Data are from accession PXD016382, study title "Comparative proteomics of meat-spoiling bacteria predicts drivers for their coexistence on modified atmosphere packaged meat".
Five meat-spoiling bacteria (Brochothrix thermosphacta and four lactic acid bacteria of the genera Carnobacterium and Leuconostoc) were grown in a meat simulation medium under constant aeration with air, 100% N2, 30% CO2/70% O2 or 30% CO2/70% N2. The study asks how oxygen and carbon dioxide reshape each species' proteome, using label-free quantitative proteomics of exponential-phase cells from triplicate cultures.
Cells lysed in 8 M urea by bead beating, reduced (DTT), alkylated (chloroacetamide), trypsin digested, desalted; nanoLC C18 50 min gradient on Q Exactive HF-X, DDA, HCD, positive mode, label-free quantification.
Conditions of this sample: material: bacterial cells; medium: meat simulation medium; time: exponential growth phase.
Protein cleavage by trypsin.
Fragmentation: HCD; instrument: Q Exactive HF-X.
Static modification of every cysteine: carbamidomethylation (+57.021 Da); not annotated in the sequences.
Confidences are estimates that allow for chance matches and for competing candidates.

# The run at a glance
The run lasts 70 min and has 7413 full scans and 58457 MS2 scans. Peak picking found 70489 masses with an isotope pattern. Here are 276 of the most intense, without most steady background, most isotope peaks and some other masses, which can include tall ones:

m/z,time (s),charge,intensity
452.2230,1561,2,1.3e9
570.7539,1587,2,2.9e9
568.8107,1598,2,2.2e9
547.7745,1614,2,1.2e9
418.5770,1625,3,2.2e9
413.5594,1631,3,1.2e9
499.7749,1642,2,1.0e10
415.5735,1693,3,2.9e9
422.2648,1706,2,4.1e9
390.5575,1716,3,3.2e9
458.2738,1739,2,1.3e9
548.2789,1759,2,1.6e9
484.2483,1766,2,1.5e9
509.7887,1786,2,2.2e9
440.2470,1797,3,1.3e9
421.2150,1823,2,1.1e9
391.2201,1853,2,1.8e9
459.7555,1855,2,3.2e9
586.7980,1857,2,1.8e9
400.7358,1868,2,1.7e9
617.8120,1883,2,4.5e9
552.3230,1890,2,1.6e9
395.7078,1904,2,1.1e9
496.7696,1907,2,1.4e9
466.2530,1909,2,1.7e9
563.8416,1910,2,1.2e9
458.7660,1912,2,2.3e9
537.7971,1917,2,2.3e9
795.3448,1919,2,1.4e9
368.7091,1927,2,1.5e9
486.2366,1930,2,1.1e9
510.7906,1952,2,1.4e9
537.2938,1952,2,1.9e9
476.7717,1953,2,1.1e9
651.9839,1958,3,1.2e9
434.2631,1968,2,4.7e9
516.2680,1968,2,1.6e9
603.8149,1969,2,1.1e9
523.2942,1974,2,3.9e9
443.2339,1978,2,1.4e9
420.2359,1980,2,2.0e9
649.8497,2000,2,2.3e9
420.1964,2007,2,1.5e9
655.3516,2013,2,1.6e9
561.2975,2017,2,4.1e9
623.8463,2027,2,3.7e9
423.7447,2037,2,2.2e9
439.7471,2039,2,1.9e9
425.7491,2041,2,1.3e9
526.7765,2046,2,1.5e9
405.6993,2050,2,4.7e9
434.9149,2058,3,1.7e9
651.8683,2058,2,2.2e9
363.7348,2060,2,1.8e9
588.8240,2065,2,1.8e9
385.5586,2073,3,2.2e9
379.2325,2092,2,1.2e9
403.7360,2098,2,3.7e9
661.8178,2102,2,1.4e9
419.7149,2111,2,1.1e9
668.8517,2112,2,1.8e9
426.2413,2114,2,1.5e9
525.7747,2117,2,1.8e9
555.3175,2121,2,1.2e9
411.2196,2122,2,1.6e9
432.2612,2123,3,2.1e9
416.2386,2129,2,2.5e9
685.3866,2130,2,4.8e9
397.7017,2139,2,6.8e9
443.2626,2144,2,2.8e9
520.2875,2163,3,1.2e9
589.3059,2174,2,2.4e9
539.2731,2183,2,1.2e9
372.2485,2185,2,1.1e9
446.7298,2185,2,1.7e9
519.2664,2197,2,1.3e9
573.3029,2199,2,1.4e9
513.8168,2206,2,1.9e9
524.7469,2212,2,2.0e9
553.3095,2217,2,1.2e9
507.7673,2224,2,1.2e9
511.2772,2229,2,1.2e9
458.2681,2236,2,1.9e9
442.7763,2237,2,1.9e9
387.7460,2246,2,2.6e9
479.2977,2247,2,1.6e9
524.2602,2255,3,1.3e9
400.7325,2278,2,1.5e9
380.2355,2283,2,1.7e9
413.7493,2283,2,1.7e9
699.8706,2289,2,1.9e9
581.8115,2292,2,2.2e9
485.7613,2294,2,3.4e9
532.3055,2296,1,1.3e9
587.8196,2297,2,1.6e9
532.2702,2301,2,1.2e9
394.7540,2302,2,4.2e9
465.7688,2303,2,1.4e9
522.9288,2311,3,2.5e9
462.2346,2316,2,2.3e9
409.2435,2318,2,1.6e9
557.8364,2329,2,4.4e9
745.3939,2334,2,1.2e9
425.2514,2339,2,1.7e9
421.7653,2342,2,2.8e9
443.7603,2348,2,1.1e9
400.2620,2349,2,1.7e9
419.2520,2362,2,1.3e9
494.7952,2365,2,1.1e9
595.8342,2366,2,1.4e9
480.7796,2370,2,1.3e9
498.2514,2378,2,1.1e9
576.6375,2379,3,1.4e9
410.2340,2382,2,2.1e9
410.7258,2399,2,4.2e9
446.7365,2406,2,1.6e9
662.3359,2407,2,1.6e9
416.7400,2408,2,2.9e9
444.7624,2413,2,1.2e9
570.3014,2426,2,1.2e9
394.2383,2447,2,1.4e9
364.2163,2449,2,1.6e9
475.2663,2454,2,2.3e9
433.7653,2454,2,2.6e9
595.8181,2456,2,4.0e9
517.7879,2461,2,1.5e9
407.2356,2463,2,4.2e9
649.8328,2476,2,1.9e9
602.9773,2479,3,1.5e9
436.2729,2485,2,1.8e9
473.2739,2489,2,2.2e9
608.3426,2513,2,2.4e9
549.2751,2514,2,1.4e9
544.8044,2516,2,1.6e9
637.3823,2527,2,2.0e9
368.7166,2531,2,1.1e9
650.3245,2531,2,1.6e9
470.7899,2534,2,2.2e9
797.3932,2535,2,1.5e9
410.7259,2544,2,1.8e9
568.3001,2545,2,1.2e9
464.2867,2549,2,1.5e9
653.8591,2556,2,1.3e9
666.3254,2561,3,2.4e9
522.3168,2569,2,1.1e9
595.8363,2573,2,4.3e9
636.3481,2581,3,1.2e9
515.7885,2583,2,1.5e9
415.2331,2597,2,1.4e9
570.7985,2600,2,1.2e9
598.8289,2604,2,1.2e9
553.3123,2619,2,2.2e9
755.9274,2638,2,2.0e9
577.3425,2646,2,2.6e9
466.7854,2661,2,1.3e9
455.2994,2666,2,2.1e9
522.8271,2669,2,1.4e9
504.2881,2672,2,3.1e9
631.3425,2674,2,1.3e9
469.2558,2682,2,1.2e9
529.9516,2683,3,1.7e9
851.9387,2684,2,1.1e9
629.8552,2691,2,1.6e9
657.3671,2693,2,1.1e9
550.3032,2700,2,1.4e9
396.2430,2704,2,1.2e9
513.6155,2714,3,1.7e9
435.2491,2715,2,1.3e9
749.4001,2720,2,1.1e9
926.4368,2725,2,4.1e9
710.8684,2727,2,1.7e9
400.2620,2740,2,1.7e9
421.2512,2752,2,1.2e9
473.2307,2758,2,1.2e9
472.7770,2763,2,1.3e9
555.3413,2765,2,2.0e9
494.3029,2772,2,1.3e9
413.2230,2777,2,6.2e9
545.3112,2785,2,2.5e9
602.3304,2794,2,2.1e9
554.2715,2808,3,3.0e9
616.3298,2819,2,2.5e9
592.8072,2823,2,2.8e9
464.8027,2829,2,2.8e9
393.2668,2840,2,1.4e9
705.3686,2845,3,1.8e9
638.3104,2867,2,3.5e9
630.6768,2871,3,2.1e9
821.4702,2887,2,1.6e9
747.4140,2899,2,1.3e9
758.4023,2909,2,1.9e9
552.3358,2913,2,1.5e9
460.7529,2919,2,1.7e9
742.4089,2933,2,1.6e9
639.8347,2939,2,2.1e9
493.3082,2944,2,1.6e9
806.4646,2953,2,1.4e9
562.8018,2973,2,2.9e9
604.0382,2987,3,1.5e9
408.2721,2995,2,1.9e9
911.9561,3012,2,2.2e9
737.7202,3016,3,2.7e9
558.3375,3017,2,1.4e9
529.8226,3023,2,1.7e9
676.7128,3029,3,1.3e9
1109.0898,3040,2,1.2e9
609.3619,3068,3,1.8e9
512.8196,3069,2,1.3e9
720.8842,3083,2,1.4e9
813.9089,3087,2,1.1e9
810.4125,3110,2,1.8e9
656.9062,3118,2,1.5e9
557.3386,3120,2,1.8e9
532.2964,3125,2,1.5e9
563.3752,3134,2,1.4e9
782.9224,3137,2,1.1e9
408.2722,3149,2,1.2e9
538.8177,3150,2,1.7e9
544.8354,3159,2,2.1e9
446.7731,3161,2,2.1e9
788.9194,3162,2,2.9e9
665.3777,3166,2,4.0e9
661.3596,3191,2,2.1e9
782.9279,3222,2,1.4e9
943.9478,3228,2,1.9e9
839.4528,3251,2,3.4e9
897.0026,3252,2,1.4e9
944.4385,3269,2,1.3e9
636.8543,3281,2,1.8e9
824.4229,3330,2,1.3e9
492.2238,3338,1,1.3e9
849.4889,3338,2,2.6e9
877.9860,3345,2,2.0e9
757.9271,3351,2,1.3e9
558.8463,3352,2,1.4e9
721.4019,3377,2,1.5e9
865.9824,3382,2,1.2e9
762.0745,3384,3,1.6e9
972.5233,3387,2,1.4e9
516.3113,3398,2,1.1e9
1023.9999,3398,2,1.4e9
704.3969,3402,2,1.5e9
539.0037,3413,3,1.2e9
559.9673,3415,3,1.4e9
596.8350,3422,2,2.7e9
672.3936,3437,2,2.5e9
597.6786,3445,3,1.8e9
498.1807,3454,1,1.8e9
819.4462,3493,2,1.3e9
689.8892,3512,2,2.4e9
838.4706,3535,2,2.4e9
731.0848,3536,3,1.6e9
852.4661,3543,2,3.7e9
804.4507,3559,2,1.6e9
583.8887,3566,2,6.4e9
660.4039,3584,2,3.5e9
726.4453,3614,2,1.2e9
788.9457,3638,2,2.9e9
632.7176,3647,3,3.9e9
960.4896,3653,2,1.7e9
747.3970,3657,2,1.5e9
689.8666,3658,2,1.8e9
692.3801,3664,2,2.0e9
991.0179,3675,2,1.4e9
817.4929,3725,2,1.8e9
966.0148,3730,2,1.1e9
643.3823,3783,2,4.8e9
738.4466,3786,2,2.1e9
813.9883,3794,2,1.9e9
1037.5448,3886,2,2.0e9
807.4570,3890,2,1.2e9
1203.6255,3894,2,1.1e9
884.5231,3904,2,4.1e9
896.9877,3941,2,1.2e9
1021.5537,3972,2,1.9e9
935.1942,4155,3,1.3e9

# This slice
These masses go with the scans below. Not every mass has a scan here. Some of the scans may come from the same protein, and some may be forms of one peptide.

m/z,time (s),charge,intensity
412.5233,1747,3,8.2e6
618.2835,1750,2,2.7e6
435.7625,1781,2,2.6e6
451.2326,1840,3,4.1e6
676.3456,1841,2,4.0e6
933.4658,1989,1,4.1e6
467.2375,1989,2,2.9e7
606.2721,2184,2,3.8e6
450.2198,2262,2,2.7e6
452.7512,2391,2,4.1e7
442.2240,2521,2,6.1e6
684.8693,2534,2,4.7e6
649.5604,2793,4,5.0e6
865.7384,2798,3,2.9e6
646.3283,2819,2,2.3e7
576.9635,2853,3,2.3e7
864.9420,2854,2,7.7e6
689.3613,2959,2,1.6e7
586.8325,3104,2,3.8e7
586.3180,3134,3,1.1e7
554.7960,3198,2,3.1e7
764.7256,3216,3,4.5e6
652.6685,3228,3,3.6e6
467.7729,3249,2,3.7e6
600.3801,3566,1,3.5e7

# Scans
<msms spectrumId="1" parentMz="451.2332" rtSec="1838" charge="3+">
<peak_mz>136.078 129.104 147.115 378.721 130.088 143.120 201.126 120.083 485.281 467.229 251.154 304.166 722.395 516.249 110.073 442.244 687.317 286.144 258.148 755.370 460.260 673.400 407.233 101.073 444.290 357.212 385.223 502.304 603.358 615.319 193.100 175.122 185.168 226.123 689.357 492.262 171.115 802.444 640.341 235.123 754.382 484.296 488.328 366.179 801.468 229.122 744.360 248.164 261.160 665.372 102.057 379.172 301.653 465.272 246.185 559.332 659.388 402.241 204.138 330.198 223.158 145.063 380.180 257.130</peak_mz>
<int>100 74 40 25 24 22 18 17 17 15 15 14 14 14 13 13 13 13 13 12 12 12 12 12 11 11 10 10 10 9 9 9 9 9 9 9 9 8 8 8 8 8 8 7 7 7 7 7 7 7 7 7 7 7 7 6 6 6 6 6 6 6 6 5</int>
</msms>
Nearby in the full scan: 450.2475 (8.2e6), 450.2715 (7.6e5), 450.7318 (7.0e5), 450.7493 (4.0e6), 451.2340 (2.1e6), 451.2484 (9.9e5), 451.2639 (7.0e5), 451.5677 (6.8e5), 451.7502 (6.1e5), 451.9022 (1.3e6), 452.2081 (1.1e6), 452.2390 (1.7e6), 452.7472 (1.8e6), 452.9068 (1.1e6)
Assignments: imm(Q) at 101.07, imm(H) at 110.07, y(1)-H2O at 129.10, y(1)-NH3 at 130.09, imm(Y) at 136.08, y(1) at 147.12, a(2) at 223.16, y(2) at 246.19, b(2) at 251.15, y(3)-NH3 at 357.21, b(3) at 366.18, b(4) at 467.23, y(4)-H2O at 484.30, y(4)-NH3 at 485.28, y(4) at 502.30, y(5) at 665.37, b(6) at 687.32, y(6) at 722.40
Sequence: LHDTYGYQQVK
Match probability: 0.99
From: DUF1033 domain-containing protein (BTBSAS_20219, A0A1D2LCZ6)

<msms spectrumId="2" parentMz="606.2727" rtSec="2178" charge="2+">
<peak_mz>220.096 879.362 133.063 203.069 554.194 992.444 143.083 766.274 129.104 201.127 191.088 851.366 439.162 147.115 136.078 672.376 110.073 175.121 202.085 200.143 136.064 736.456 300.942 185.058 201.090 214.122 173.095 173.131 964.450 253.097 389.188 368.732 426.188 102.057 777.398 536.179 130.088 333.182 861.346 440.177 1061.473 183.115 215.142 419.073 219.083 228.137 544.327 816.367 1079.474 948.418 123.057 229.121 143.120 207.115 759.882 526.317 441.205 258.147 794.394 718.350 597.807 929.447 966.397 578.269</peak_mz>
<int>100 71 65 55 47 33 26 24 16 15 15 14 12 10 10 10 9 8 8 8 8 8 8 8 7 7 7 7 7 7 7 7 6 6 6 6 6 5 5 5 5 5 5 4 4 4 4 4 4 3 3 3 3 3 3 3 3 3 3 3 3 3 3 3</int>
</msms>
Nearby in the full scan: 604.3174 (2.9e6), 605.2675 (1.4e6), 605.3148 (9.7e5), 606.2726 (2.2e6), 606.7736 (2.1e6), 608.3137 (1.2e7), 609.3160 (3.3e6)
Assignments: imm(E) at 102.06, imm(H) at 110.07, y(1) at 133.06, int. IS-CO at 173.13, int. IS-H2O at 183.12, int. IS at 201.13, y(2)-H2O at 202.09, y(2)-NH3 at 203.07, y(2) at 220.10, int. DL at 229.12, int. HD at 253.10, y(3) at 333.18, b(4) at 439.16, b(8)²⁺ at 440.18, int. DPDL at 441.21, b(5)-H2O at 536.18, b(5) at 554.19, b(7) at 766.27, a(8) at 851.37, b(8)-H2O at 861.35, b(8) at 879.36, a(9) at 964.45, b(9) at 992.44, b(10)-H2O at 1061.47, b(10) at 1079.47
Sequence: DGEHDPDLISN
Match probability: 0.99
From: DUF1033 domain-containing protein (BTBSAS_20219, A0A1D2LCZ6)

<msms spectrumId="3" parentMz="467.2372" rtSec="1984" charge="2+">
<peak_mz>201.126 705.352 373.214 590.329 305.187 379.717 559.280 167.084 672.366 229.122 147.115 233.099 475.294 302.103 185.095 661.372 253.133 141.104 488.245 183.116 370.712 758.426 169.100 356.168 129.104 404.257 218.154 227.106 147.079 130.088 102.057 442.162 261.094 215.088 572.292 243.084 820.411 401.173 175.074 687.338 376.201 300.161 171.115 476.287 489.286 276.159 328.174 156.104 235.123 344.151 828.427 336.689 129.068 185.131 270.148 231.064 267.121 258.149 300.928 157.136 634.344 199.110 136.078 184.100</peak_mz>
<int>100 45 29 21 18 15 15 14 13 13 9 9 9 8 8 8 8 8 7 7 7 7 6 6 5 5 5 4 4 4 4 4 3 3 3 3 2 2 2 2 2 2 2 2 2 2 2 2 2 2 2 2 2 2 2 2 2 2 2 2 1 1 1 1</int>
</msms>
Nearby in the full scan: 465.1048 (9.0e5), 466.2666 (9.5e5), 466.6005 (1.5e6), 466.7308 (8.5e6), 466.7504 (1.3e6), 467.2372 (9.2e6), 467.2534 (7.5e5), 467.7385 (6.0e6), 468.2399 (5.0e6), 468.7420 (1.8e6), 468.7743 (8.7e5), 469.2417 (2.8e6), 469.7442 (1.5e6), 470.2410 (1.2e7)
Assignments: y(1)-H2O at 129.10, y(1)-NH3 at 130.09, y(1) at 147.12, int. AV at 171.12, a(2) at 201.13, y(2) at 218.15, b(2) at 229.12, int. DD at 231.06, int. AVS at 258.15, int. DDA at 302.10, y(3) at 305.19, b(3) at 344.15, int. DDAV at 401.17, y(4) at 404.26, y(5) at 475.29, y(6) at 590.33, y(7)-H2O at 687.34, y(7) at 705.35
Sequence: DLDDAVSAK
Match probability: 0.99
From: Ribonuclease R (rnr, A0A1D2JW07)

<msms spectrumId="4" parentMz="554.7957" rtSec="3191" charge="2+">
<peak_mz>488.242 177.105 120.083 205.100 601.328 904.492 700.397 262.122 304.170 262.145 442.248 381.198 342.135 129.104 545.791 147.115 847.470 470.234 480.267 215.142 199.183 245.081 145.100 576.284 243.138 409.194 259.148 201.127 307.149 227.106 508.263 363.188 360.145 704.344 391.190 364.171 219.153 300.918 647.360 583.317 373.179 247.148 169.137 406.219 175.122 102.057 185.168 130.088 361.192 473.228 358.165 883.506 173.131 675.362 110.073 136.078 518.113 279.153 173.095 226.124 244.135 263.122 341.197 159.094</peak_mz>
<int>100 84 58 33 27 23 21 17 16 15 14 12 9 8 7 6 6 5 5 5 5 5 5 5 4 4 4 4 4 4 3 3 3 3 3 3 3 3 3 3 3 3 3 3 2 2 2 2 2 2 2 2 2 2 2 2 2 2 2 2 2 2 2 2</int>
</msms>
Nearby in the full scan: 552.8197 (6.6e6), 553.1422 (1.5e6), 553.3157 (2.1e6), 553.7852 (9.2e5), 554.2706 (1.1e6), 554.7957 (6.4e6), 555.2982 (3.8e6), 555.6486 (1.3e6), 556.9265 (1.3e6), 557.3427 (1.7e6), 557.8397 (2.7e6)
Assignments: imm(E) at 102.06, imm(F) at 120.08, y(1)-H2O at 129.10, y(1)-NH3 at 130.09, y(1) at 147.12, a(2) at 177.11, b(2) at 205.10, int. FV-CO at 219.15, int. PE at 227.11, y(2)-H2O at 244.14, int. ED at 245.08, int. FV at 247.15, b(3) at 262.12, y(2) at 262.15, int. GFV at 304.17, int. PED at 342.14, y(3)-H2O at 373.18, a(4) at 381.20, y(3) at 391.19, b(4) at 409.19, y(4)-H2O at 470.23, a(5) at 480.27, y(4) at 488.24, b(5) at 508.26, prec-H2O²⁺ at 545.79, y(5)-H2O at 583.32, y(5) at 601.33, y(6) at 700.40, y(7) at 847.47, y(8) at 904.49
Sequence: GFGFVIPEDK
Match probability: 0.99
From: Ribonuclease R (rnr, A0A1D2JW07)

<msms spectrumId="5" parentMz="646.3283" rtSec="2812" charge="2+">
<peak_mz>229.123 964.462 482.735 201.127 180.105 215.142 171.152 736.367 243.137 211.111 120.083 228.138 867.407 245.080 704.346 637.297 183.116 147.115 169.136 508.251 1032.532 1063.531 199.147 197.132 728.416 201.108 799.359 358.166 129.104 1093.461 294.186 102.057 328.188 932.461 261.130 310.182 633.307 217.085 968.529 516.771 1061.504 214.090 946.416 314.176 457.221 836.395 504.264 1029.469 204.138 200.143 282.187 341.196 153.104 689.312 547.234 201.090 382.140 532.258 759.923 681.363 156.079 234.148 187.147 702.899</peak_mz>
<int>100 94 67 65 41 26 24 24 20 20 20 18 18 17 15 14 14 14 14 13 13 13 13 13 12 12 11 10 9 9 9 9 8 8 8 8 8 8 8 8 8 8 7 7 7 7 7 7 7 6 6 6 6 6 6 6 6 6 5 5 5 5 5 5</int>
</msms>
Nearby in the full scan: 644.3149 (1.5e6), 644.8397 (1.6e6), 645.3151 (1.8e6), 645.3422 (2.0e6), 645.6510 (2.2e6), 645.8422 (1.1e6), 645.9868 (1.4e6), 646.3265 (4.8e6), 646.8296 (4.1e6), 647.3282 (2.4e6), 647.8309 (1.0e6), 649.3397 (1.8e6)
Assignments: a(1) at 102.06, y(1)-H2O at 129.10, y(1) at 147.12, int. VP-CO at 169.14, int. VV-CO at 171.15, int. VP at 197.13, int. VV at 199.15, a(2) at 201.13, b(2)-H2O at 211.11, b(2) at 229.12, b(3)-H2O at 310.18, b(3) at 328.19, int. PMVE at 457.22, y(8)²⁺ at 482.74, y(4) at 508.25, y(5) at 637.30, int. PMVETM at 689.31, y(6) at 736.37, y(7) at 867.41, y(8) at 964.46, y(9) at 1063.53
Sequence: EVVPMVETMEK
Match probability: 0.99
From: Ribonuclease R (rnr, A0A1D2JW07)

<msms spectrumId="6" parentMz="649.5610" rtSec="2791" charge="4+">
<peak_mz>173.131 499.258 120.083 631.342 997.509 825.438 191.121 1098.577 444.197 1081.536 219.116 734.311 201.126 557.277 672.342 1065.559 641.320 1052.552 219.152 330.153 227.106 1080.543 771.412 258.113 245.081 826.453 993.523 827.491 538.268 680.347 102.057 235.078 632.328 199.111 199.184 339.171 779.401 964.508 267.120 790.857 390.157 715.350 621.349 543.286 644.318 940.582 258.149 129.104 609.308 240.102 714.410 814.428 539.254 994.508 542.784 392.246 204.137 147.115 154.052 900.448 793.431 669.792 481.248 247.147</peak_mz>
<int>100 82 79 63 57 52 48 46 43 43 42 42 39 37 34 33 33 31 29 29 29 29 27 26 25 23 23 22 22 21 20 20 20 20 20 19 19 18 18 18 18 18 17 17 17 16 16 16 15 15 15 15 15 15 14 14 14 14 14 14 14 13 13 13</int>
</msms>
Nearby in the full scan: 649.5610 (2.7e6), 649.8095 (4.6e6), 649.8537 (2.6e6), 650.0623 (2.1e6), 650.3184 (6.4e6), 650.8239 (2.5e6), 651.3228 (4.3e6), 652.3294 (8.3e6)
Assignments: imm(E) at 102.06, y(1)-H2O at 129.10, y(1) at 147.12, y(9)²⁺ at 499.26, b(12)-H2O²⁺ at 669.79, y(6) at 672.34, b(13)-H2O²⁺ at 734.31, y(7) at 771.41, b(14)-H2O²⁺ at 790.86, y(8) at 900.45, y(9) at 997.51
Sequence: QTDEATMAHWNAELPEVAEHTSK
Match probability: 0.60
From: Ribonuclease R (rnr, A0A1D2JW07), if the peptide is right

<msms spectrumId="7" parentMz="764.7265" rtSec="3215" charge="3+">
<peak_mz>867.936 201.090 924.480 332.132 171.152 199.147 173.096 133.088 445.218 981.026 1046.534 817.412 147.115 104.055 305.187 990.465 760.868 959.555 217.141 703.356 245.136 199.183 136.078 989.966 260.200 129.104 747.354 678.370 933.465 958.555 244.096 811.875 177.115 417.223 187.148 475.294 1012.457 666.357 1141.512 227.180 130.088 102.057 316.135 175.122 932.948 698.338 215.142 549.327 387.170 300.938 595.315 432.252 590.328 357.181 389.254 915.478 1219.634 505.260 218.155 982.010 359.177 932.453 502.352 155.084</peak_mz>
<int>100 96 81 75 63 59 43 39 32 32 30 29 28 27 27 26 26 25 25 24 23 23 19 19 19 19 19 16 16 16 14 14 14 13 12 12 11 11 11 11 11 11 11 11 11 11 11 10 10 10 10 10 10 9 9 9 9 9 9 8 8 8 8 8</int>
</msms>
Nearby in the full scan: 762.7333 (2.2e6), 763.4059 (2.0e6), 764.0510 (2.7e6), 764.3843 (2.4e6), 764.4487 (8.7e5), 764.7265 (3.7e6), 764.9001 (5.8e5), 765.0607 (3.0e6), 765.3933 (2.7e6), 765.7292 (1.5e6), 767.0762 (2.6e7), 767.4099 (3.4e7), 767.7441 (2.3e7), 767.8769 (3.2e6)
Against scan 3, the neutral mass is about 1358.70 Da heavier. The peaks in common include that scan's y(1), y(2), y(3), y(5) and y(6).
Assignments: imm(E) at 102.06, imm(M) at 104.06, y(1)-H2O at 129.10, y(1)-NH3 at 130.09, y(1) at 147.12, a(2) at 173.10, int. IT-CO at 187.15, int. LI-CO at 199.18, b(2) at 201.09, int. IT at 215.14, int. ML-CO at 217.14, y(2) at 218.16, int. LI at 227.18, int. ML at 245.14, y(3) at 305.19, b(3) at 332.13, a(4) at 417.22, b(4) at 445.22, y(5) at 475.29, y(6) at 590.33, y(14)²⁺ at 703.36, y(15)²⁺ at 760.87, y(16)²⁺ at 817.41, y(17)²⁺ at 867.94, y(18)-H2O²⁺ at 915.48, y(18)²⁺ at 924.48, y(9) at 933.47, y(19)²⁺ at 981.03, y(20)²⁺ at 1046.53, y(12) at 1219.63
Sequence: AEMLITIDGESAKDLDDAVSAK
Match probability: 0.99
From: Ribonuclease R (rnr, A0A1D2JW07)

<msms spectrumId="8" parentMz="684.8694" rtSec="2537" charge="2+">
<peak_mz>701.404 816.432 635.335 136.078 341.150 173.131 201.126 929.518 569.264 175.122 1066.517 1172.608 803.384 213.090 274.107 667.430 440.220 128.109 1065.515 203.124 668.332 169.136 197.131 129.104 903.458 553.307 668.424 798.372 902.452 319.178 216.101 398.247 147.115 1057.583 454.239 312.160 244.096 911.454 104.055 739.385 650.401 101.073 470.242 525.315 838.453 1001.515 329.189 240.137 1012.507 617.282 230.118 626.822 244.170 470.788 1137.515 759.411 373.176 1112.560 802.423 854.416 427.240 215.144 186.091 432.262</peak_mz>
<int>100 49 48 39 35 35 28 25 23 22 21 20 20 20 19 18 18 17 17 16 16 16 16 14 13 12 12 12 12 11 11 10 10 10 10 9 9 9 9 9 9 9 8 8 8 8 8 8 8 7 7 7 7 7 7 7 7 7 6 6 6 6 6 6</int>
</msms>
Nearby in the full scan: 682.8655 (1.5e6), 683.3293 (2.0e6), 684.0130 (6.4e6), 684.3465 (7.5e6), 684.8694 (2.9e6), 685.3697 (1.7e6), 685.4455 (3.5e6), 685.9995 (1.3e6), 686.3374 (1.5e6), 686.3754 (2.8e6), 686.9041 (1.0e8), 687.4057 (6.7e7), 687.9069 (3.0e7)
Assignments: imm(Q) at 101.07, a(2) at 169.14, y(1) at 175.12, b(2) at 197.13, b(3) at 312.16, y(3) at 319.18, int. PDQ at 341.15, y(4) at 432.26, b(4) at 440.22, int. PDQI at 454.24, a(5) at 525.32, b(5) at 553.31, int. PDQID at 569.26, y(12)-NH3²⁺ at 626.82, y(12)²⁺ at 635.34, b(6) at 668.33, y(7) at 701.40, y(8) at 816.43, y(9) at 929.52, y(10) at 1057.58, y(11) at 1172.61
Sequence: VPDQIDPATIGSR
Match probability: 0.99
From: Ribonuclease R (rnr, A0A1D2JW07)

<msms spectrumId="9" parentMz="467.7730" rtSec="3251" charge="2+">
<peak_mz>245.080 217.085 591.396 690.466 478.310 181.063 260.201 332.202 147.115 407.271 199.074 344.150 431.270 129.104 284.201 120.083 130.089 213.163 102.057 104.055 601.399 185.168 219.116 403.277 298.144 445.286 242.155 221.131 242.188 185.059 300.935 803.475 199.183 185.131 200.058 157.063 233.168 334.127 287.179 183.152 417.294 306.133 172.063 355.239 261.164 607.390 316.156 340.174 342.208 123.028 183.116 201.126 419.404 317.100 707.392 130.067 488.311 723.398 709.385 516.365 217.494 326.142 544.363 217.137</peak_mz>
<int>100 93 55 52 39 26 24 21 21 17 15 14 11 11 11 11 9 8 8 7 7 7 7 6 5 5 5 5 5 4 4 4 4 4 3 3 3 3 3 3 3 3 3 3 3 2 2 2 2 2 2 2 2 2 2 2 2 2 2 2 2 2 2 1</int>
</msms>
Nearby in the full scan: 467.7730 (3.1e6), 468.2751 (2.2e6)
Assignments: imm(E) at 102.06, imm(F) at 120.08, y(1)-H2O at 129.10, y(1)-NH3 at 130.09, y(1) at 147.12, int. IA at 185.13, int. VI-CO at 185.17, int. VI at 213.16, a(2) at 217.09, int. AF at 219.12, int. FL-CO at 233.17, y(2)-H2O at 242.19, b(2) at 245.08, y(2) at 260.20, int. FL at 261.16, int. VIA at 284.20, a(3) at 316.16, b(3)-H2O at 326.14, int. IAF at 332.20, int. EVI at 342.21, b(3) at 344.15, y(3) at 407.27, int. VIAF at 431.27, int. IAFL at 445.29, y(4) at 478.31, y(5) at 591.40, y(6) at 690.47
Sequence: DEVIAFLK
Match probability: 0.99
From: Ribonuclease R (rnr, A0A1D2JW07)

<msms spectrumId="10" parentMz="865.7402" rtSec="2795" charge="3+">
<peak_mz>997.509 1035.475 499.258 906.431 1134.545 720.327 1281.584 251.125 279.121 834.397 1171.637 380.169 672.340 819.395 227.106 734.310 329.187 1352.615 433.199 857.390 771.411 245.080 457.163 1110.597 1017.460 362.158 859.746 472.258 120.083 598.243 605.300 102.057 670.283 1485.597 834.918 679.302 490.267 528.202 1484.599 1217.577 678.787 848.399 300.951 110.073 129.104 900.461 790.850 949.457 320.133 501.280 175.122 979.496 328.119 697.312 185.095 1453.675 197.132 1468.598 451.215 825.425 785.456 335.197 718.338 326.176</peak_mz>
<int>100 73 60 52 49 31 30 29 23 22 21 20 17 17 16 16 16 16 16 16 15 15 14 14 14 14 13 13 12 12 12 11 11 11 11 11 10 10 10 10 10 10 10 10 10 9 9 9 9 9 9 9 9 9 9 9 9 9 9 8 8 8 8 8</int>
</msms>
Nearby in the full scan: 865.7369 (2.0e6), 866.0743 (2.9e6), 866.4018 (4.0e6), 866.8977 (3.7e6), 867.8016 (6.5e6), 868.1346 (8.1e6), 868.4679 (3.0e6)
Assignments: imm(E) at 102.06, imm(H) at 110.07, y(1)-H2O at 129.10, int. PEV at 326.18, b(3)-NH3 at 328.12, y(3) at 335.20, b(4)-NH3 at 457.16, y(4) at 472.26, y(9)²⁺ at 499.26, b(5)-NH3 at 528.20, b(12)-NH3²⁺ at 670.28, y(6) at 672.34, b(13)-H2O²⁺ at 734.31, y(7) at 771.41, b(14)-H2O²⁺ at 790.85, prec-H2O³⁺ at 859.75, y(8) at 900.46, y(9)-H2O at 979.50, y(9) at 997.51, y(10) at 1110.60, b(13)-NH3 at 1468.60
Sequence: QTDEATMAHWNAELPEVAEHTSK
Match probability: 0.90
From: Ribonuclease R (rnr, A0A1D2JW07)
Further peaks fit a co-eluting peptide: MFTAM[Oxidation]VESVDDDVTR (2+, m/z 866.40): y(1) at 175.12, b(2) at 279.12, b(3) at 380.17, y(4) at 490.27, b(5) at 598.24, y(5) at 605.30, b(6) at 697.31, y(6) at 720.33, y(7) at 819.40, y(8) at 906.43, y(9) at 1035.48, y(10) at 1134.55, y(11) at 1281.58, y(12) at 1352.62, y(13) at 1453.68

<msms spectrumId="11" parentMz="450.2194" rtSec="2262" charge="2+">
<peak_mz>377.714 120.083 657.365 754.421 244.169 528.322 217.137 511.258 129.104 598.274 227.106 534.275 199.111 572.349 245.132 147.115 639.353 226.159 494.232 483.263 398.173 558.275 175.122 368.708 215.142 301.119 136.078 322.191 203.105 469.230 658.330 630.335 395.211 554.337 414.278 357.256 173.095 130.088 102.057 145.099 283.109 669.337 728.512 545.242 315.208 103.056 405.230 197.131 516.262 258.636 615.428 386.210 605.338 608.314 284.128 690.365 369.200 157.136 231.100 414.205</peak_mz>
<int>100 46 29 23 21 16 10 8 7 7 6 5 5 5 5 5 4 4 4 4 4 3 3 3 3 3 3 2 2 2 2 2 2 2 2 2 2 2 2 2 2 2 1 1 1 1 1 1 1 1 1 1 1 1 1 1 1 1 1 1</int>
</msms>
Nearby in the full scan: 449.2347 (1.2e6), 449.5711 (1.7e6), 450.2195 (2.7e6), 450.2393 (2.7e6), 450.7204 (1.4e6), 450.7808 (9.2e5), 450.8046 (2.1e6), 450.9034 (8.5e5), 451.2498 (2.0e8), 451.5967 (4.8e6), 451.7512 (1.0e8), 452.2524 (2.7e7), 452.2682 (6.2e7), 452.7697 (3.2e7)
Assignments: imm(F) at 120.08, y(1)-NH3 at 130.09, y(1) at 147.12, a(2) at 203.11, b(2) at 231.10, y(5) at 669.34
Sequence: TEFM[Oxidation]LDK
Match probability: 0.70
From: Ribonuclease R (rnr, A0A1D2JW07), if the peptide is right

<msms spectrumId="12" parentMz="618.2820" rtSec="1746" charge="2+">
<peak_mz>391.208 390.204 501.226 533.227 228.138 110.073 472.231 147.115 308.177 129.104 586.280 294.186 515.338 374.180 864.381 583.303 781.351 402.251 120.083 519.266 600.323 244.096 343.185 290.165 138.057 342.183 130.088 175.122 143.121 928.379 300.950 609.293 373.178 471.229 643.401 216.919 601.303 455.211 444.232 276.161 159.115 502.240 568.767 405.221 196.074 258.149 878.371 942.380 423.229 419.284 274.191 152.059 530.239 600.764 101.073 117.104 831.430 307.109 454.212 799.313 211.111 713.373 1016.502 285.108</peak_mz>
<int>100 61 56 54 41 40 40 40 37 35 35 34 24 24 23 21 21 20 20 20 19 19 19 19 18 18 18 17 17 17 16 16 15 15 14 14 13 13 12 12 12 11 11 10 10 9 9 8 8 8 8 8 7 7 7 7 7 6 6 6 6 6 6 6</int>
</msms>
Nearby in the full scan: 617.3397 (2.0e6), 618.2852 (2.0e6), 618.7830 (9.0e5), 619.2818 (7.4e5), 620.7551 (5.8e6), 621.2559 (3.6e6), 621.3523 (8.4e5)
Assignments: imm(H) at 110.07, imm(F) at 120.08, y(1)-H2O at 129.10, y(1)-NH3 at 130.09, a(2) at 143.12, y(1) at 147.12, int. GDA at 244.10, b(3)-H2O at 290.17, y(2) at 294.19, b(3) at 308.18, y(3)-H2O at 405.22, y(3) at 423.23, b(4) at 455.21, y(9)-CH4SO²⁺ at 501.23, y(9)²⁺ at 533.23, prec-CH4SO²⁺ at 586.28, y(5) at 609.29, y(7) at 781.35, y(8)-CH4SO at 864.38, b(9)-CH4SO at 878.37, y(8) at 928.38, b(9) at 942.38
Sequence: GIHM[Oxidation]GDADEFK
Match probability: 0.99
From: Ribonuclease R (rnr, A0A1D2JW07)

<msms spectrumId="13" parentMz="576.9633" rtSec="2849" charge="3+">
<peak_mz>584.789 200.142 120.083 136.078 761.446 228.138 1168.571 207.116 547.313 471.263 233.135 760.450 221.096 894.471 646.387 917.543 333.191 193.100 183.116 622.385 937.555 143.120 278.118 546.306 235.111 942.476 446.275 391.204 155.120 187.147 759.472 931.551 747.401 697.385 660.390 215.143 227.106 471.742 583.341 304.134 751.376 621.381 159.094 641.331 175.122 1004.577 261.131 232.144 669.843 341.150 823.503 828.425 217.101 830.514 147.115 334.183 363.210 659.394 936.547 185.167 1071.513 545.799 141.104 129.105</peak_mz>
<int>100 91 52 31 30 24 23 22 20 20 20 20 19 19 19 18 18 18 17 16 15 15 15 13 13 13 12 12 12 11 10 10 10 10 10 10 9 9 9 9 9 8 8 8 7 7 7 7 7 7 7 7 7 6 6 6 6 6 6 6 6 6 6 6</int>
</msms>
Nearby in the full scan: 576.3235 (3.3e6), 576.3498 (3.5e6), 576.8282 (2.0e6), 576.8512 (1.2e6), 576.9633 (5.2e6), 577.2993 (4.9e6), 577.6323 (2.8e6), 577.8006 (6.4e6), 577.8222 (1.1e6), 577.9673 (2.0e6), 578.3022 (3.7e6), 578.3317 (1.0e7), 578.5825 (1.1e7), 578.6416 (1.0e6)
Assignments: imm(Y) at 136.08, y(1) at 175.12, int. IT-CO at 187.15, int. YG-CO at 193.10, a(2) at 200.14, int. IT at 215.14, int. YG at 221.10, int. PE at 227.11, b(2) at 228.14, y(2) at 232.14, y(3) at 333.19, int. LYG at 334.18, int. PEN at 341.15, a(3) at 363.21, b(3) at 391.20, y(4) at 446.28, y(8)²⁺ at 471.74, y(5) at 583.34, y(10)²⁺ at 584.79, y(11)²⁺ at 641.33, y(12)²⁺ at 669.84, y(6) at 697.39, y(13)²⁺ at 751.38, y(7) at 828.43, y(8) at 942.48, y(9) at 1071.51, y(10) at 1168.57
Sequence: NLYGLPENMNHITGR
Match probability: 0.99
From: Ribonuclease R (rnr, A0A1D2JW07)
Further peaks fit a co-eluting peptide: FSSAIVTLGEK (2+, m/z 576.33): y(1) at 147.12, b(2) at 235.11, y(5) at 547.31, y(6) at 646.39, y(7) at 759.47, y(8) at 830.51, y(9) at 917.54, y(10) at 1004.58

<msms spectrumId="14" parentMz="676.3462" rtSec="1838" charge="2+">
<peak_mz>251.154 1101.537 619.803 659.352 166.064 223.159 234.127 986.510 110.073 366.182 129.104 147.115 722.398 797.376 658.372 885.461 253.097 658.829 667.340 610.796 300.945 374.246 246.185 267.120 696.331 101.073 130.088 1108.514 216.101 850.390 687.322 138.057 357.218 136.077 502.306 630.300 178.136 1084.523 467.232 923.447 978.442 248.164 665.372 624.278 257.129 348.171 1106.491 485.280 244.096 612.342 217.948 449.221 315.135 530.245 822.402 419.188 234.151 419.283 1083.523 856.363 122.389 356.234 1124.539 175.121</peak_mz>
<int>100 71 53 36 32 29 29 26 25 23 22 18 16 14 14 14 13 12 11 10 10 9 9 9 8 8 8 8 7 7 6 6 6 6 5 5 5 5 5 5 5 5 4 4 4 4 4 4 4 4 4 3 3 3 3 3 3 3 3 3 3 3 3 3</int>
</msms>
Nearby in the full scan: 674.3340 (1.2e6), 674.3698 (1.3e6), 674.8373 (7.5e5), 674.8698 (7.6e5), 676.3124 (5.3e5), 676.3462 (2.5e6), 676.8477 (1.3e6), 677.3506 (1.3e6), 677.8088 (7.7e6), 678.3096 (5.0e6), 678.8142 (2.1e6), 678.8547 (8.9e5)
The same neutral mass as scan 1, at another charge and at about the same time. Shared peaks include that scan's b(3), b(4), b(6), y(1), y(2), y(4), y(5) and y(6).
Assignments: imm(Q) at 101.07, imm(H) at 110.07, y(1)-H2O at 129.10, y(1)-NH3 at 130.09, imm(Y) at 136.08, y(1) at 147.12, a(2) at 223.16, y(2) at 246.19, b(2) at 251.15, int. HD at 253.10, int. QQ at 257.13, b(3)-H2O at 348.17, y(3)-H2O at 356.23, y(3)-NH3 at 357.22, b(3) at 366.18, y(3) at 374.25, b(4)-H2O at 449.22, b(4) at 467.23, y(4)-NH3 at 485.28, y(4) at 502.31, y(10)-H2O²⁺ at 610.80, y(10)²⁺ at 619.80, b(5) at 630.30, y(5) at 665.37, prec-H2O²⁺ at 667.34, b(6) at 687.32, y(6) at 722.40, b(7) at 850.39, y(7) at 885.46, b(8) at 978.44, y(8) at 986.51, y(9)-H2O at 1083.52, y(9) at 1101.54
Sequence: LHDTYGYQQVK
Match probability: 0.99
From: DUF1033 domain-containing protein (BTBSAS_20219, A0A1D2LCZ6)

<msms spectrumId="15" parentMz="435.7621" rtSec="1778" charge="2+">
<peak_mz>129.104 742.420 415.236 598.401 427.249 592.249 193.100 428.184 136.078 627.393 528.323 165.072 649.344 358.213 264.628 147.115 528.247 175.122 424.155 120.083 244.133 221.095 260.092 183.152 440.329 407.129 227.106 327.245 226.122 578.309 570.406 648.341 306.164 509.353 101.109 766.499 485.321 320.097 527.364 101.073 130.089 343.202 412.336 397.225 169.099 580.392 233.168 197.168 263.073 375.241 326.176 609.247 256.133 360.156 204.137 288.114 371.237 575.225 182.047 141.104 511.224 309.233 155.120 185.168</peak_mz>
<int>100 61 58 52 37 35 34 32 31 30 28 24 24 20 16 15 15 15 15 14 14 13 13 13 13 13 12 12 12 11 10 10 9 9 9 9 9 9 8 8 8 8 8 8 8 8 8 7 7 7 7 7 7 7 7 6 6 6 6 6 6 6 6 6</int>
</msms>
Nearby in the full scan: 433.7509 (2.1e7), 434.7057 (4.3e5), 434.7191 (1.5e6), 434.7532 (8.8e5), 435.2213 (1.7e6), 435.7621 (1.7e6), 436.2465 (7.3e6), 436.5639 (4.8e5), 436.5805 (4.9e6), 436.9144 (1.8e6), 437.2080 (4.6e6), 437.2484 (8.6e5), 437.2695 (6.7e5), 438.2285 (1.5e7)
Assignments: a(1) at 101.11, y(1)-H2O at 129.10, y(1)-NH3 at 130.09, y(1) at 147.12, b(2)-H2O at 226.12, b(2)-NH3 at 227.11, b(2) at 244.13, b(6)²⁺ at 306.16, b(3)-NH3 at 326.18, b(3) at 343.20, prec-NH3²⁺ at 427.25, y(5) at 528.32, y(6) at 627.39, y(7) at 742.42
Sequence: KDVGNPIK
Match probability: 0.40
Other candidates: KVDGNPIK, probability 0.10
The order of two neighbouring residues is in doubt.

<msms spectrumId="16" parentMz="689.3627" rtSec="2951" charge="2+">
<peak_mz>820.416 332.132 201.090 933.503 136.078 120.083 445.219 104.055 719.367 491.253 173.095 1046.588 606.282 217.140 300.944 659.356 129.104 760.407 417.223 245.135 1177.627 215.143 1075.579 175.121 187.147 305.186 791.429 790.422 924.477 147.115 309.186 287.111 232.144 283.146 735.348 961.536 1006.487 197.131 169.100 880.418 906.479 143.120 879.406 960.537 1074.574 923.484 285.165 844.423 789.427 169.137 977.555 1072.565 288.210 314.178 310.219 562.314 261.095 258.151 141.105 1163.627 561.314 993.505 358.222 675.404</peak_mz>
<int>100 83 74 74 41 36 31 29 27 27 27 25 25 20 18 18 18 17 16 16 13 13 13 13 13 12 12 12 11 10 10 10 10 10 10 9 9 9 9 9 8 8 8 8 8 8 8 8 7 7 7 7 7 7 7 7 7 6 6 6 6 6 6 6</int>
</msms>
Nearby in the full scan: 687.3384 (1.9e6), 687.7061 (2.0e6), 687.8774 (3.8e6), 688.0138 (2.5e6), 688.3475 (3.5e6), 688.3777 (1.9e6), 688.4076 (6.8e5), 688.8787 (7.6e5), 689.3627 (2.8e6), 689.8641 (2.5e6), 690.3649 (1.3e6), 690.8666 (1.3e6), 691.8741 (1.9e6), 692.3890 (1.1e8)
Relative to scan 7, this peptide measures about 914.45 Da lighter. Recurring here: that scan's b(2), b(3), b(4), y(1) and y(3).
Assignments: imm(M) at 104.06, y(1)-H2O at 129.10, y(1) at 147.12, a(2) at 173.10, int. IT-CO at 187.15, int. IT-H2O at 197.13, b(2) at 201.09, int. IT at 215.14, int. ML-CO at 217.14, int. ML at 245.14, int. EM at 261.10, y(3) at 305.19, b(3) at 332.13, int. MLI at 358.22, a(4) at 417.22, b(4) at 445.22, y(5) at 491.25, y(6) at 606.28, b(6) at 659.36, y(7) at 719.37, y(8) at 820.42, y(9) at 933.50, y(10) at 1046.59, y(11) at 1177.63
Sequence: AEMLITIDGESAK
Match probability: 0.99
From: Ribonuclease R (rnr, A0A1D2JW07)

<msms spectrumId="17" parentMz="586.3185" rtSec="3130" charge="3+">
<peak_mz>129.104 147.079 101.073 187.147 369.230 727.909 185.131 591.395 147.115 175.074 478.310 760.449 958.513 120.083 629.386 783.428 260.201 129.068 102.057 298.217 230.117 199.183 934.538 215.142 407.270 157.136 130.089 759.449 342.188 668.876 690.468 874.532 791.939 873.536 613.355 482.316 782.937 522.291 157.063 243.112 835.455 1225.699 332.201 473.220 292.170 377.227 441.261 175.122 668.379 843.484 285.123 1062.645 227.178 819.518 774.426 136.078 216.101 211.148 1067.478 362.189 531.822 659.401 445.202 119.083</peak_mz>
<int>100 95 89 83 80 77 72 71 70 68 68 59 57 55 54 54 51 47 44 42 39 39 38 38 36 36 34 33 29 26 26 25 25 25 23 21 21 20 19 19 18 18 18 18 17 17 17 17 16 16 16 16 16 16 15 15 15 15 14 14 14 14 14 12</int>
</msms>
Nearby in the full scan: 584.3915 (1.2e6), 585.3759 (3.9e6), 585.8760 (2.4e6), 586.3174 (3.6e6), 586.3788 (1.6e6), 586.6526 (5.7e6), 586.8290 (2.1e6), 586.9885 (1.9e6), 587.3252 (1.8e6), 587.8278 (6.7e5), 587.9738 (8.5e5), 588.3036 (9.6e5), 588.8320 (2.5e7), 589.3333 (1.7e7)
Against scan 9, this peptide measures about 822.40 Da heavier. Recurring here: scan 9's y(1), y(2), y(3), y(4), y(5) and y(6). Moved by the same mass: that scan's b(2) to 1067.48 (b(9) here).
Assignments: imm(Q) at 101.07, imm(E) at 102.06, imm(F) at 120.08, y(1)-H2O at 129.10, y(1)-NH3 at 130.09, imm(Y) at 136.08, a(2) at 147.08, y(1) at 147.12, b(2)-H2O at 157.06, int. IA-CO at 157.14, b(2) at 175.07, int. IA at 185.13, int. SQ at 216.10, int. QT at 230.12, y(2) at 260.20, b(3)-H2O at 285.12, int. YK at 292.17, int. IAF at 332.20, y(3) at 407.27, y(4) at 478.31, y(9)²⁺ at 531.82, y(5) at 591.40, y(10)²⁺ at 613.36, y(11)-H2O²⁺ at 668.38, y(11)-NH3²⁺ at 668.88, y(6) at 690.47, y(12)²⁺ at 727.91, y(13)-H2O²⁺ at 782.94, y(13)-NH3²⁺ at 783.43, y(13)²⁺ at 791.94, y(14)²⁺ at 835.46, y(8) at 934.54, y(9) at 1062.65, b(9) at 1067.48, y(10) at 1225.70
Sequence: SSQTQYKDEVIAFLK
Match probability: 0.99
From: Ribonuclease R (rnr, A0A1D2JW07)
Further peaks fit a co-eluting peptide: TLDDVFIPPR (2+, m/z 586.83): y(1) at 175.12, b(2) at 215.14, y(3) at 369.23, b(4) at 445.20, y(4) at 482.32, y(5) at 629.39, y(7) at 843.48, y(8) at 958.51

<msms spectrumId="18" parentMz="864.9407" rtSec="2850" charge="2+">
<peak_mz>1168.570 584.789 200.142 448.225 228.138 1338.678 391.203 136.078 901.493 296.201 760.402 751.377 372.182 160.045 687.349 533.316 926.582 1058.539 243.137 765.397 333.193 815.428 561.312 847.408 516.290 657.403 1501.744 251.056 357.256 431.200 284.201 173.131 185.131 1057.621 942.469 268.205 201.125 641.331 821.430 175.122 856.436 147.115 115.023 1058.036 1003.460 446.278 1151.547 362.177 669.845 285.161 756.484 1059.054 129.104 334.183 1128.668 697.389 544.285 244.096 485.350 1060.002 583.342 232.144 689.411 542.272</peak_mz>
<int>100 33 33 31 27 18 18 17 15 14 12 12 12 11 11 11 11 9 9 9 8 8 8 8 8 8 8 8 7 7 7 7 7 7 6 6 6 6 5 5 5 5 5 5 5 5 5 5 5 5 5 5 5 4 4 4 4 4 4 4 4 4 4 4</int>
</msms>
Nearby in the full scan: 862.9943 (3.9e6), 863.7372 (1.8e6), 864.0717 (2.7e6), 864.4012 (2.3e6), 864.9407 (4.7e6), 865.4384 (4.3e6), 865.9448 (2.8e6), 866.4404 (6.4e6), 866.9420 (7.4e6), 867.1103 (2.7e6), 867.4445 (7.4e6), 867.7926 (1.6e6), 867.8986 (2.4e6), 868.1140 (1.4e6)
Same neutral mass as scan 13, at another charge and at about the same time. Recurring here: that scan's y(5), y(6), y(8), y(10), y(10)²⁺, y(11)²⁺, y(12)²⁺ and y(13)²⁺.
Assignments: imm(Y) at 136.08, y(1) at 175.12, a(2) at 200.14, b(2) at 228.14, y(2) at 232.14, int. EN at 244.10, y(3) at 333.19, int. LYG at 334.18, b(3) at 391.20, b(4)-NH3 at 431.20, y(4) at 446.28, b(4) at 448.23, a(5) at 533.32, b(5)-NH3 at 544.29, b(5) at 561.31, y(5) at 583.34, y(10)²⁺ at 584.79, y(11)²⁺ at 641.33, y(12)²⁺ at 669.85, y(6) at 697.39, y(13)²⁺ at 751.38, y(8) at 942.47, y(10)-NH3 at 1151.55, y(10) at 1168.57, y(12) at 1338.68, y(13) at 1501.74
Sequence: NLYGLPENMNHITGR
Match probability: 0.99
From: Ribonuclease R (rnr, A0A1D2JW07)

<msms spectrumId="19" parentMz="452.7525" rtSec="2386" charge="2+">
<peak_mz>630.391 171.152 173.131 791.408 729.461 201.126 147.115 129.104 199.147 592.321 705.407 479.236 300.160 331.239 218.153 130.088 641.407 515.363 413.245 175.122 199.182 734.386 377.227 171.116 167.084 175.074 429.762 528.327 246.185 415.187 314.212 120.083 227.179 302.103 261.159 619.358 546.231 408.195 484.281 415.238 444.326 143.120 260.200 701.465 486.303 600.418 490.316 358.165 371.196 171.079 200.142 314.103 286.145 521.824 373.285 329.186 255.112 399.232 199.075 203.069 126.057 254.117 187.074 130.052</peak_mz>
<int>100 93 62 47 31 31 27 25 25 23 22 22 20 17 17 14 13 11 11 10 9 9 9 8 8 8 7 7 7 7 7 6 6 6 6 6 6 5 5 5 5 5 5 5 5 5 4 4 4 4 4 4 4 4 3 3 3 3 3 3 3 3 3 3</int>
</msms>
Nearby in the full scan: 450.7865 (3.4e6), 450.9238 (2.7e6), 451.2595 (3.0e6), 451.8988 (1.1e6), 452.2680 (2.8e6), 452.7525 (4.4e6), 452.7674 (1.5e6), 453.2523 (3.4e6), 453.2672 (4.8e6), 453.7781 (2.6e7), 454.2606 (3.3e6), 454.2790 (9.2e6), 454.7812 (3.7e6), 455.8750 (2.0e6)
Assignments: y(1)-H2O at 129.10, y(1)-NH3 at 130.09, a(2) at 143.12, y(1) at 147.12, b(2) at 171.12, y(2) at 246.19, b(3) at 286.15, y(3) at 377.23, b(4) at 415.19, y(4) at 490.32, y(5) at 619.36, y(6) at 734.39, y(7) at 791.41
Sequence: IGDEIMVK
Match probability: 0.99
From: Ribonuclease R (rnr, A0A1D2JW07)

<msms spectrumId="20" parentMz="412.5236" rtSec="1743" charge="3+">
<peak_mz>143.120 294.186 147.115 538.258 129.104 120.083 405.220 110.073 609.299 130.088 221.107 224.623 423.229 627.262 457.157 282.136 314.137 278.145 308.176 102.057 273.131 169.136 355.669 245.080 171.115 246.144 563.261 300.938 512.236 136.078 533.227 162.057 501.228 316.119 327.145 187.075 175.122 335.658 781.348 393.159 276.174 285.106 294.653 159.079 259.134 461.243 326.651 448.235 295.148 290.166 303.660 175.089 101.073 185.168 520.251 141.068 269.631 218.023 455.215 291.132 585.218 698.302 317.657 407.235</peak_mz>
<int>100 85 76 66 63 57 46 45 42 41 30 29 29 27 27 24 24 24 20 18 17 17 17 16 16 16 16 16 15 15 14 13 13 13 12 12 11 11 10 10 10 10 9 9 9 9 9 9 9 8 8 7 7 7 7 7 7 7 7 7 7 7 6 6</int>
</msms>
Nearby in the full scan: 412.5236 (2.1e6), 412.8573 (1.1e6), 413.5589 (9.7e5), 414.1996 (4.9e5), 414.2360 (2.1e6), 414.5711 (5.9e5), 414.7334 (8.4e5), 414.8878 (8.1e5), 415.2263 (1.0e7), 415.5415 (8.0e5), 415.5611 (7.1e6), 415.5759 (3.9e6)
The same neutral mass as scan 12, at another charge and at about the same time. Shared peaks include scan 12's b(3), b(4), y(1), y(2), y(3), y(5), y(7) and y(9)²⁺.
Assignments: imm(E) at 102.06, imm(H) at 110.07, imm(F) at 120.08, y(1)-H2O at 129.10, y(1)-NH3 at 130.09, a(2) at 143.12, y(1) at 147.12, int. DA-CO at 159.08, b(2) at 171.12, int. DA at 187.08, int. DE at 245.08, y(4)²⁺ at 269.63, y(2)-H2O at 276.17, int. HM[Oxidation] at 285.11, b(3)-H2O at 290.17, y(2) at 294.19, b(3) at 308.18, b(6)²⁺ at 314.14, int. ADE at 316.12, y(3)-H2O at 405.22, y(3) at 423.23, b(5)-CH4SO at 448.24, b(4) at 455.22, int. HM[Oxidation]GD at 457.16, y(9)-CH4SO²⁺ at 501.23, b(5) at 512.24, y(4)-H2O at 520.25, y(9)²⁺ at 533.23, y(4) at 538.26, y(5) at 609.30, b(6) at 627.26, b(7) at 698.30, y(7) at 781.35
Sequence: GIHM[Oxidation]GDADEFK
Match probability: 0.99
From: Ribonuclease R (rnr, A0A1D2JW07)

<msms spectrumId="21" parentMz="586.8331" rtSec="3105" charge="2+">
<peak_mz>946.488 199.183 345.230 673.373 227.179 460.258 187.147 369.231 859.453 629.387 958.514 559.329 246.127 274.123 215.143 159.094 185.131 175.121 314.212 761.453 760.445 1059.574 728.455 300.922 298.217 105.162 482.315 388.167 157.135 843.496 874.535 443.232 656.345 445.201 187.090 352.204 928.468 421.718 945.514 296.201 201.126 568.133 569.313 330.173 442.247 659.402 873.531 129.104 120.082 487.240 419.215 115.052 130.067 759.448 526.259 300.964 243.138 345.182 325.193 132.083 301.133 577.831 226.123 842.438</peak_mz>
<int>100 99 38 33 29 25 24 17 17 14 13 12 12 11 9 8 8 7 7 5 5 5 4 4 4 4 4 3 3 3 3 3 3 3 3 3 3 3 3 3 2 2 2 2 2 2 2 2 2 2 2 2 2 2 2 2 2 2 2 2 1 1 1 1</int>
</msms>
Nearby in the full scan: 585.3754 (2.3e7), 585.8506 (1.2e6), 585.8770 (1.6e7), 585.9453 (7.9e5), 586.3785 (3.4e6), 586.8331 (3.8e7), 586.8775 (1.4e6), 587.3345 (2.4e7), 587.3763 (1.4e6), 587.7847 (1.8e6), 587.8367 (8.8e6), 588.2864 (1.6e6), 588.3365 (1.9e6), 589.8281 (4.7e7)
Assignments: imm(F) at 120.08, y(1) at 175.12, a(2) at 187.15, b(2) at 215.14, b(3) at 330.17, y(3)-NH3 at 352.20, y(3) at 369.23, b(4) at 445.20, y(4) at 482.32, b(5)-H2O at 526.26, y(5) at 629.39, y(6) at 728.46, y(7) at 843.50, y(8) at 958.51
Sequence: TLDDVFIPPR
Match probability: 0.90
From: Ribonuclease R (rnr, A0A1D2JW07)

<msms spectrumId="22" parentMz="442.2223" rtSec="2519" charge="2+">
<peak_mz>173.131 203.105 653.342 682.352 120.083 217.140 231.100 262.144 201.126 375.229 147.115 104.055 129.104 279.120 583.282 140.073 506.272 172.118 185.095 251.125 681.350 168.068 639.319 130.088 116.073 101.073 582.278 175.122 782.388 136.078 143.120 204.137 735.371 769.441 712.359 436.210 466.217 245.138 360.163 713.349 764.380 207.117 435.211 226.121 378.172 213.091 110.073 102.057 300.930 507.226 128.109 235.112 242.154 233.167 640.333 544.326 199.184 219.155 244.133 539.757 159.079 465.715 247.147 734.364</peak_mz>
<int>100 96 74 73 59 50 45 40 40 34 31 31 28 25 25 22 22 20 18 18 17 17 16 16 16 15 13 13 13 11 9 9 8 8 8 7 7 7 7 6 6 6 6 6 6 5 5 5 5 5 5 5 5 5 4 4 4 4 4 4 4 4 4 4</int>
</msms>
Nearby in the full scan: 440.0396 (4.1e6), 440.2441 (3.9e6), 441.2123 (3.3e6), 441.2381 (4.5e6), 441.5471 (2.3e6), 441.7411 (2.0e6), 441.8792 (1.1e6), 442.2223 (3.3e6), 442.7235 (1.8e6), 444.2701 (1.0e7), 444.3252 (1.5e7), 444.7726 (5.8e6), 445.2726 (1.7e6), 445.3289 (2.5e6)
Assignments: imm(E) at 102.06, imm(M) at 104.06, imm(F) at 120.08, y(1)-H2O at 129.10, y(1)-NH3 at 130.09, y(1) at 147.12, a(2) at 203.11, b(2)-H2O at 213.09, int. ML-CO at 217.14, b(2) at 231.10, y(2)-H2O at 244.13, int. ML at 245.14, int. FM-CO at 251.13, y(2) at 262.14, int. FM at 279.12, b(3)-H2O at 360.16, y(3) at 375.23, b(3) at 378.17, y(4) at 506.27, y(5) at 653.34, y(6)-H2O at 764.38, y(6) at 782.39
Sequence: TEFMLDK
Match probability: 0.99
From: Ribonuclease R (rnr, A0A1D2JW07)

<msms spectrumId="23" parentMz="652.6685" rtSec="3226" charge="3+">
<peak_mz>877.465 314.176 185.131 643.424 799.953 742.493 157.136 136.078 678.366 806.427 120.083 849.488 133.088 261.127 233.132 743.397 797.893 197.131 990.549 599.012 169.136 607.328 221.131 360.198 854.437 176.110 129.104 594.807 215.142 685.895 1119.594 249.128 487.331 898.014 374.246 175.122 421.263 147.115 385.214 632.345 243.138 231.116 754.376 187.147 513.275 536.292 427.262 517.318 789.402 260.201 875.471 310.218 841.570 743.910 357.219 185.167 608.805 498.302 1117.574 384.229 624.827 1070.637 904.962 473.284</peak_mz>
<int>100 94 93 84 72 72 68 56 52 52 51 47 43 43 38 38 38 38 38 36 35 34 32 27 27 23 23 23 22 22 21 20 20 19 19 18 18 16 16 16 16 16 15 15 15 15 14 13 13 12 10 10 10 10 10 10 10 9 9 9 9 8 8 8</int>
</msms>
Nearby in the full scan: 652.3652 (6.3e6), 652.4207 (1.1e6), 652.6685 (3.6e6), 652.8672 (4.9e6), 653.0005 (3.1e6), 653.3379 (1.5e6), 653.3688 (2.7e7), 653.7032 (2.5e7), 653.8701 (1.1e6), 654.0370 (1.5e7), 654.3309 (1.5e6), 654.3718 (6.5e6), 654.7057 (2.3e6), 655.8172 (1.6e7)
Assignments: imm(F) at 120.08, y(1) at 175.12, a(2) at 221.13, b(2)-H2O at 231.12, b(2) at 249.13, y(5) at 517.32, y(11)²⁺ at 624.83, y(6) at 632.35, y(13)²⁺ at 754.38, y(14)²⁺ at 797.89, y(15)²⁺ at 854.44, y(8) at 875.47, y(16)²⁺ at 904.96
Sequence: FTLSCVMEIDKN[Deamidated]GSVVR
Match probability: 0.95
From: Ribonuclease R (rnr, A0A1D2JW07)

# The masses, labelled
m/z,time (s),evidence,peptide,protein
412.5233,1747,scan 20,GIHM[Oxidation]GDADEFK,rnr
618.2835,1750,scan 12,GIHM[Oxidation]GDADEFK,rnr
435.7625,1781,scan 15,KDVGNPIK (only a guess),-
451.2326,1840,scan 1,LHDTYGYQQVK,DUF1033 domain-containing protein (A0A1D2LCZ6)
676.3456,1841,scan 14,LHDTYGYQQVK,DUF1033 domain-containing protein (A0A1D2LCZ6)
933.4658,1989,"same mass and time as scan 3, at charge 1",DLDDAVSAK,rnr
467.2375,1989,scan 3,DLDDAVSAK,rnr
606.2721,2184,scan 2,DGEHDPDLISN,DUF1033 domain-containing protein (A0A1D2LCZ6)
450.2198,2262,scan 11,TEFM[Oxidation]LDK (uncertain),"rnr, if the peptide is right"
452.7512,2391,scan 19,IGDEIMVK,rnr
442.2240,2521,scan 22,TEFMLDK,rnr
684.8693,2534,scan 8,VPDQIDPATIGSR,rnr
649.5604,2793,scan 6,QTDEATMAHWNAELPEVAEHTSK (uncertain),"rnr, if the peptide is right"
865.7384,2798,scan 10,QTDEATMAHWNAELPEVAEHTSK,rnr
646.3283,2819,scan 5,EVVPMVETMEK,rnr
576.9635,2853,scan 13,NLYGLPENMNHITGR,rnr
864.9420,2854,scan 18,NLYGLPENMNHITGR,rnr
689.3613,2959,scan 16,AEMLITIDGESAK,rnr
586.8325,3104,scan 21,TLDDVFIPPR,rnr
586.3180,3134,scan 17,SSQTQYKDEVIAFLK,rnr
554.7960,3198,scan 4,GFGFVIPEDK,rnr
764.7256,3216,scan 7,AEMLITIDGESAKDLDDAVSAK,rnr
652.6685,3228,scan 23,FTLSCVMEIDKN[Deamidated]GSVVR,rnr
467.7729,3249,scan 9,DEVIAFLK,rnr
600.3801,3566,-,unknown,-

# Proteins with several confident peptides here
- Scans 1, 2 and 14: 2 peptides of DUF1033 domain-containing protein (BTBSAS_20219, A0A1D2LCZ6). These scans cover residues 49-59 and 93-103 of its 103 residues.
- Scans 3, 4, 5, 7, 8, 9, 10, 12, 13, 16, 17, 18, 19, 20, 21, 22 and 23: 15 peptides of Ribonuclease R (rnr, A0A1D2JW07). These scans cover residues 2-16, 31-41, 62-76, 83-102, 239-251, 256-277, 342-358, 394-404, 583-605, 623-629 and 688-695 of its 788 residues. Scans 6 and 11 may belong here too.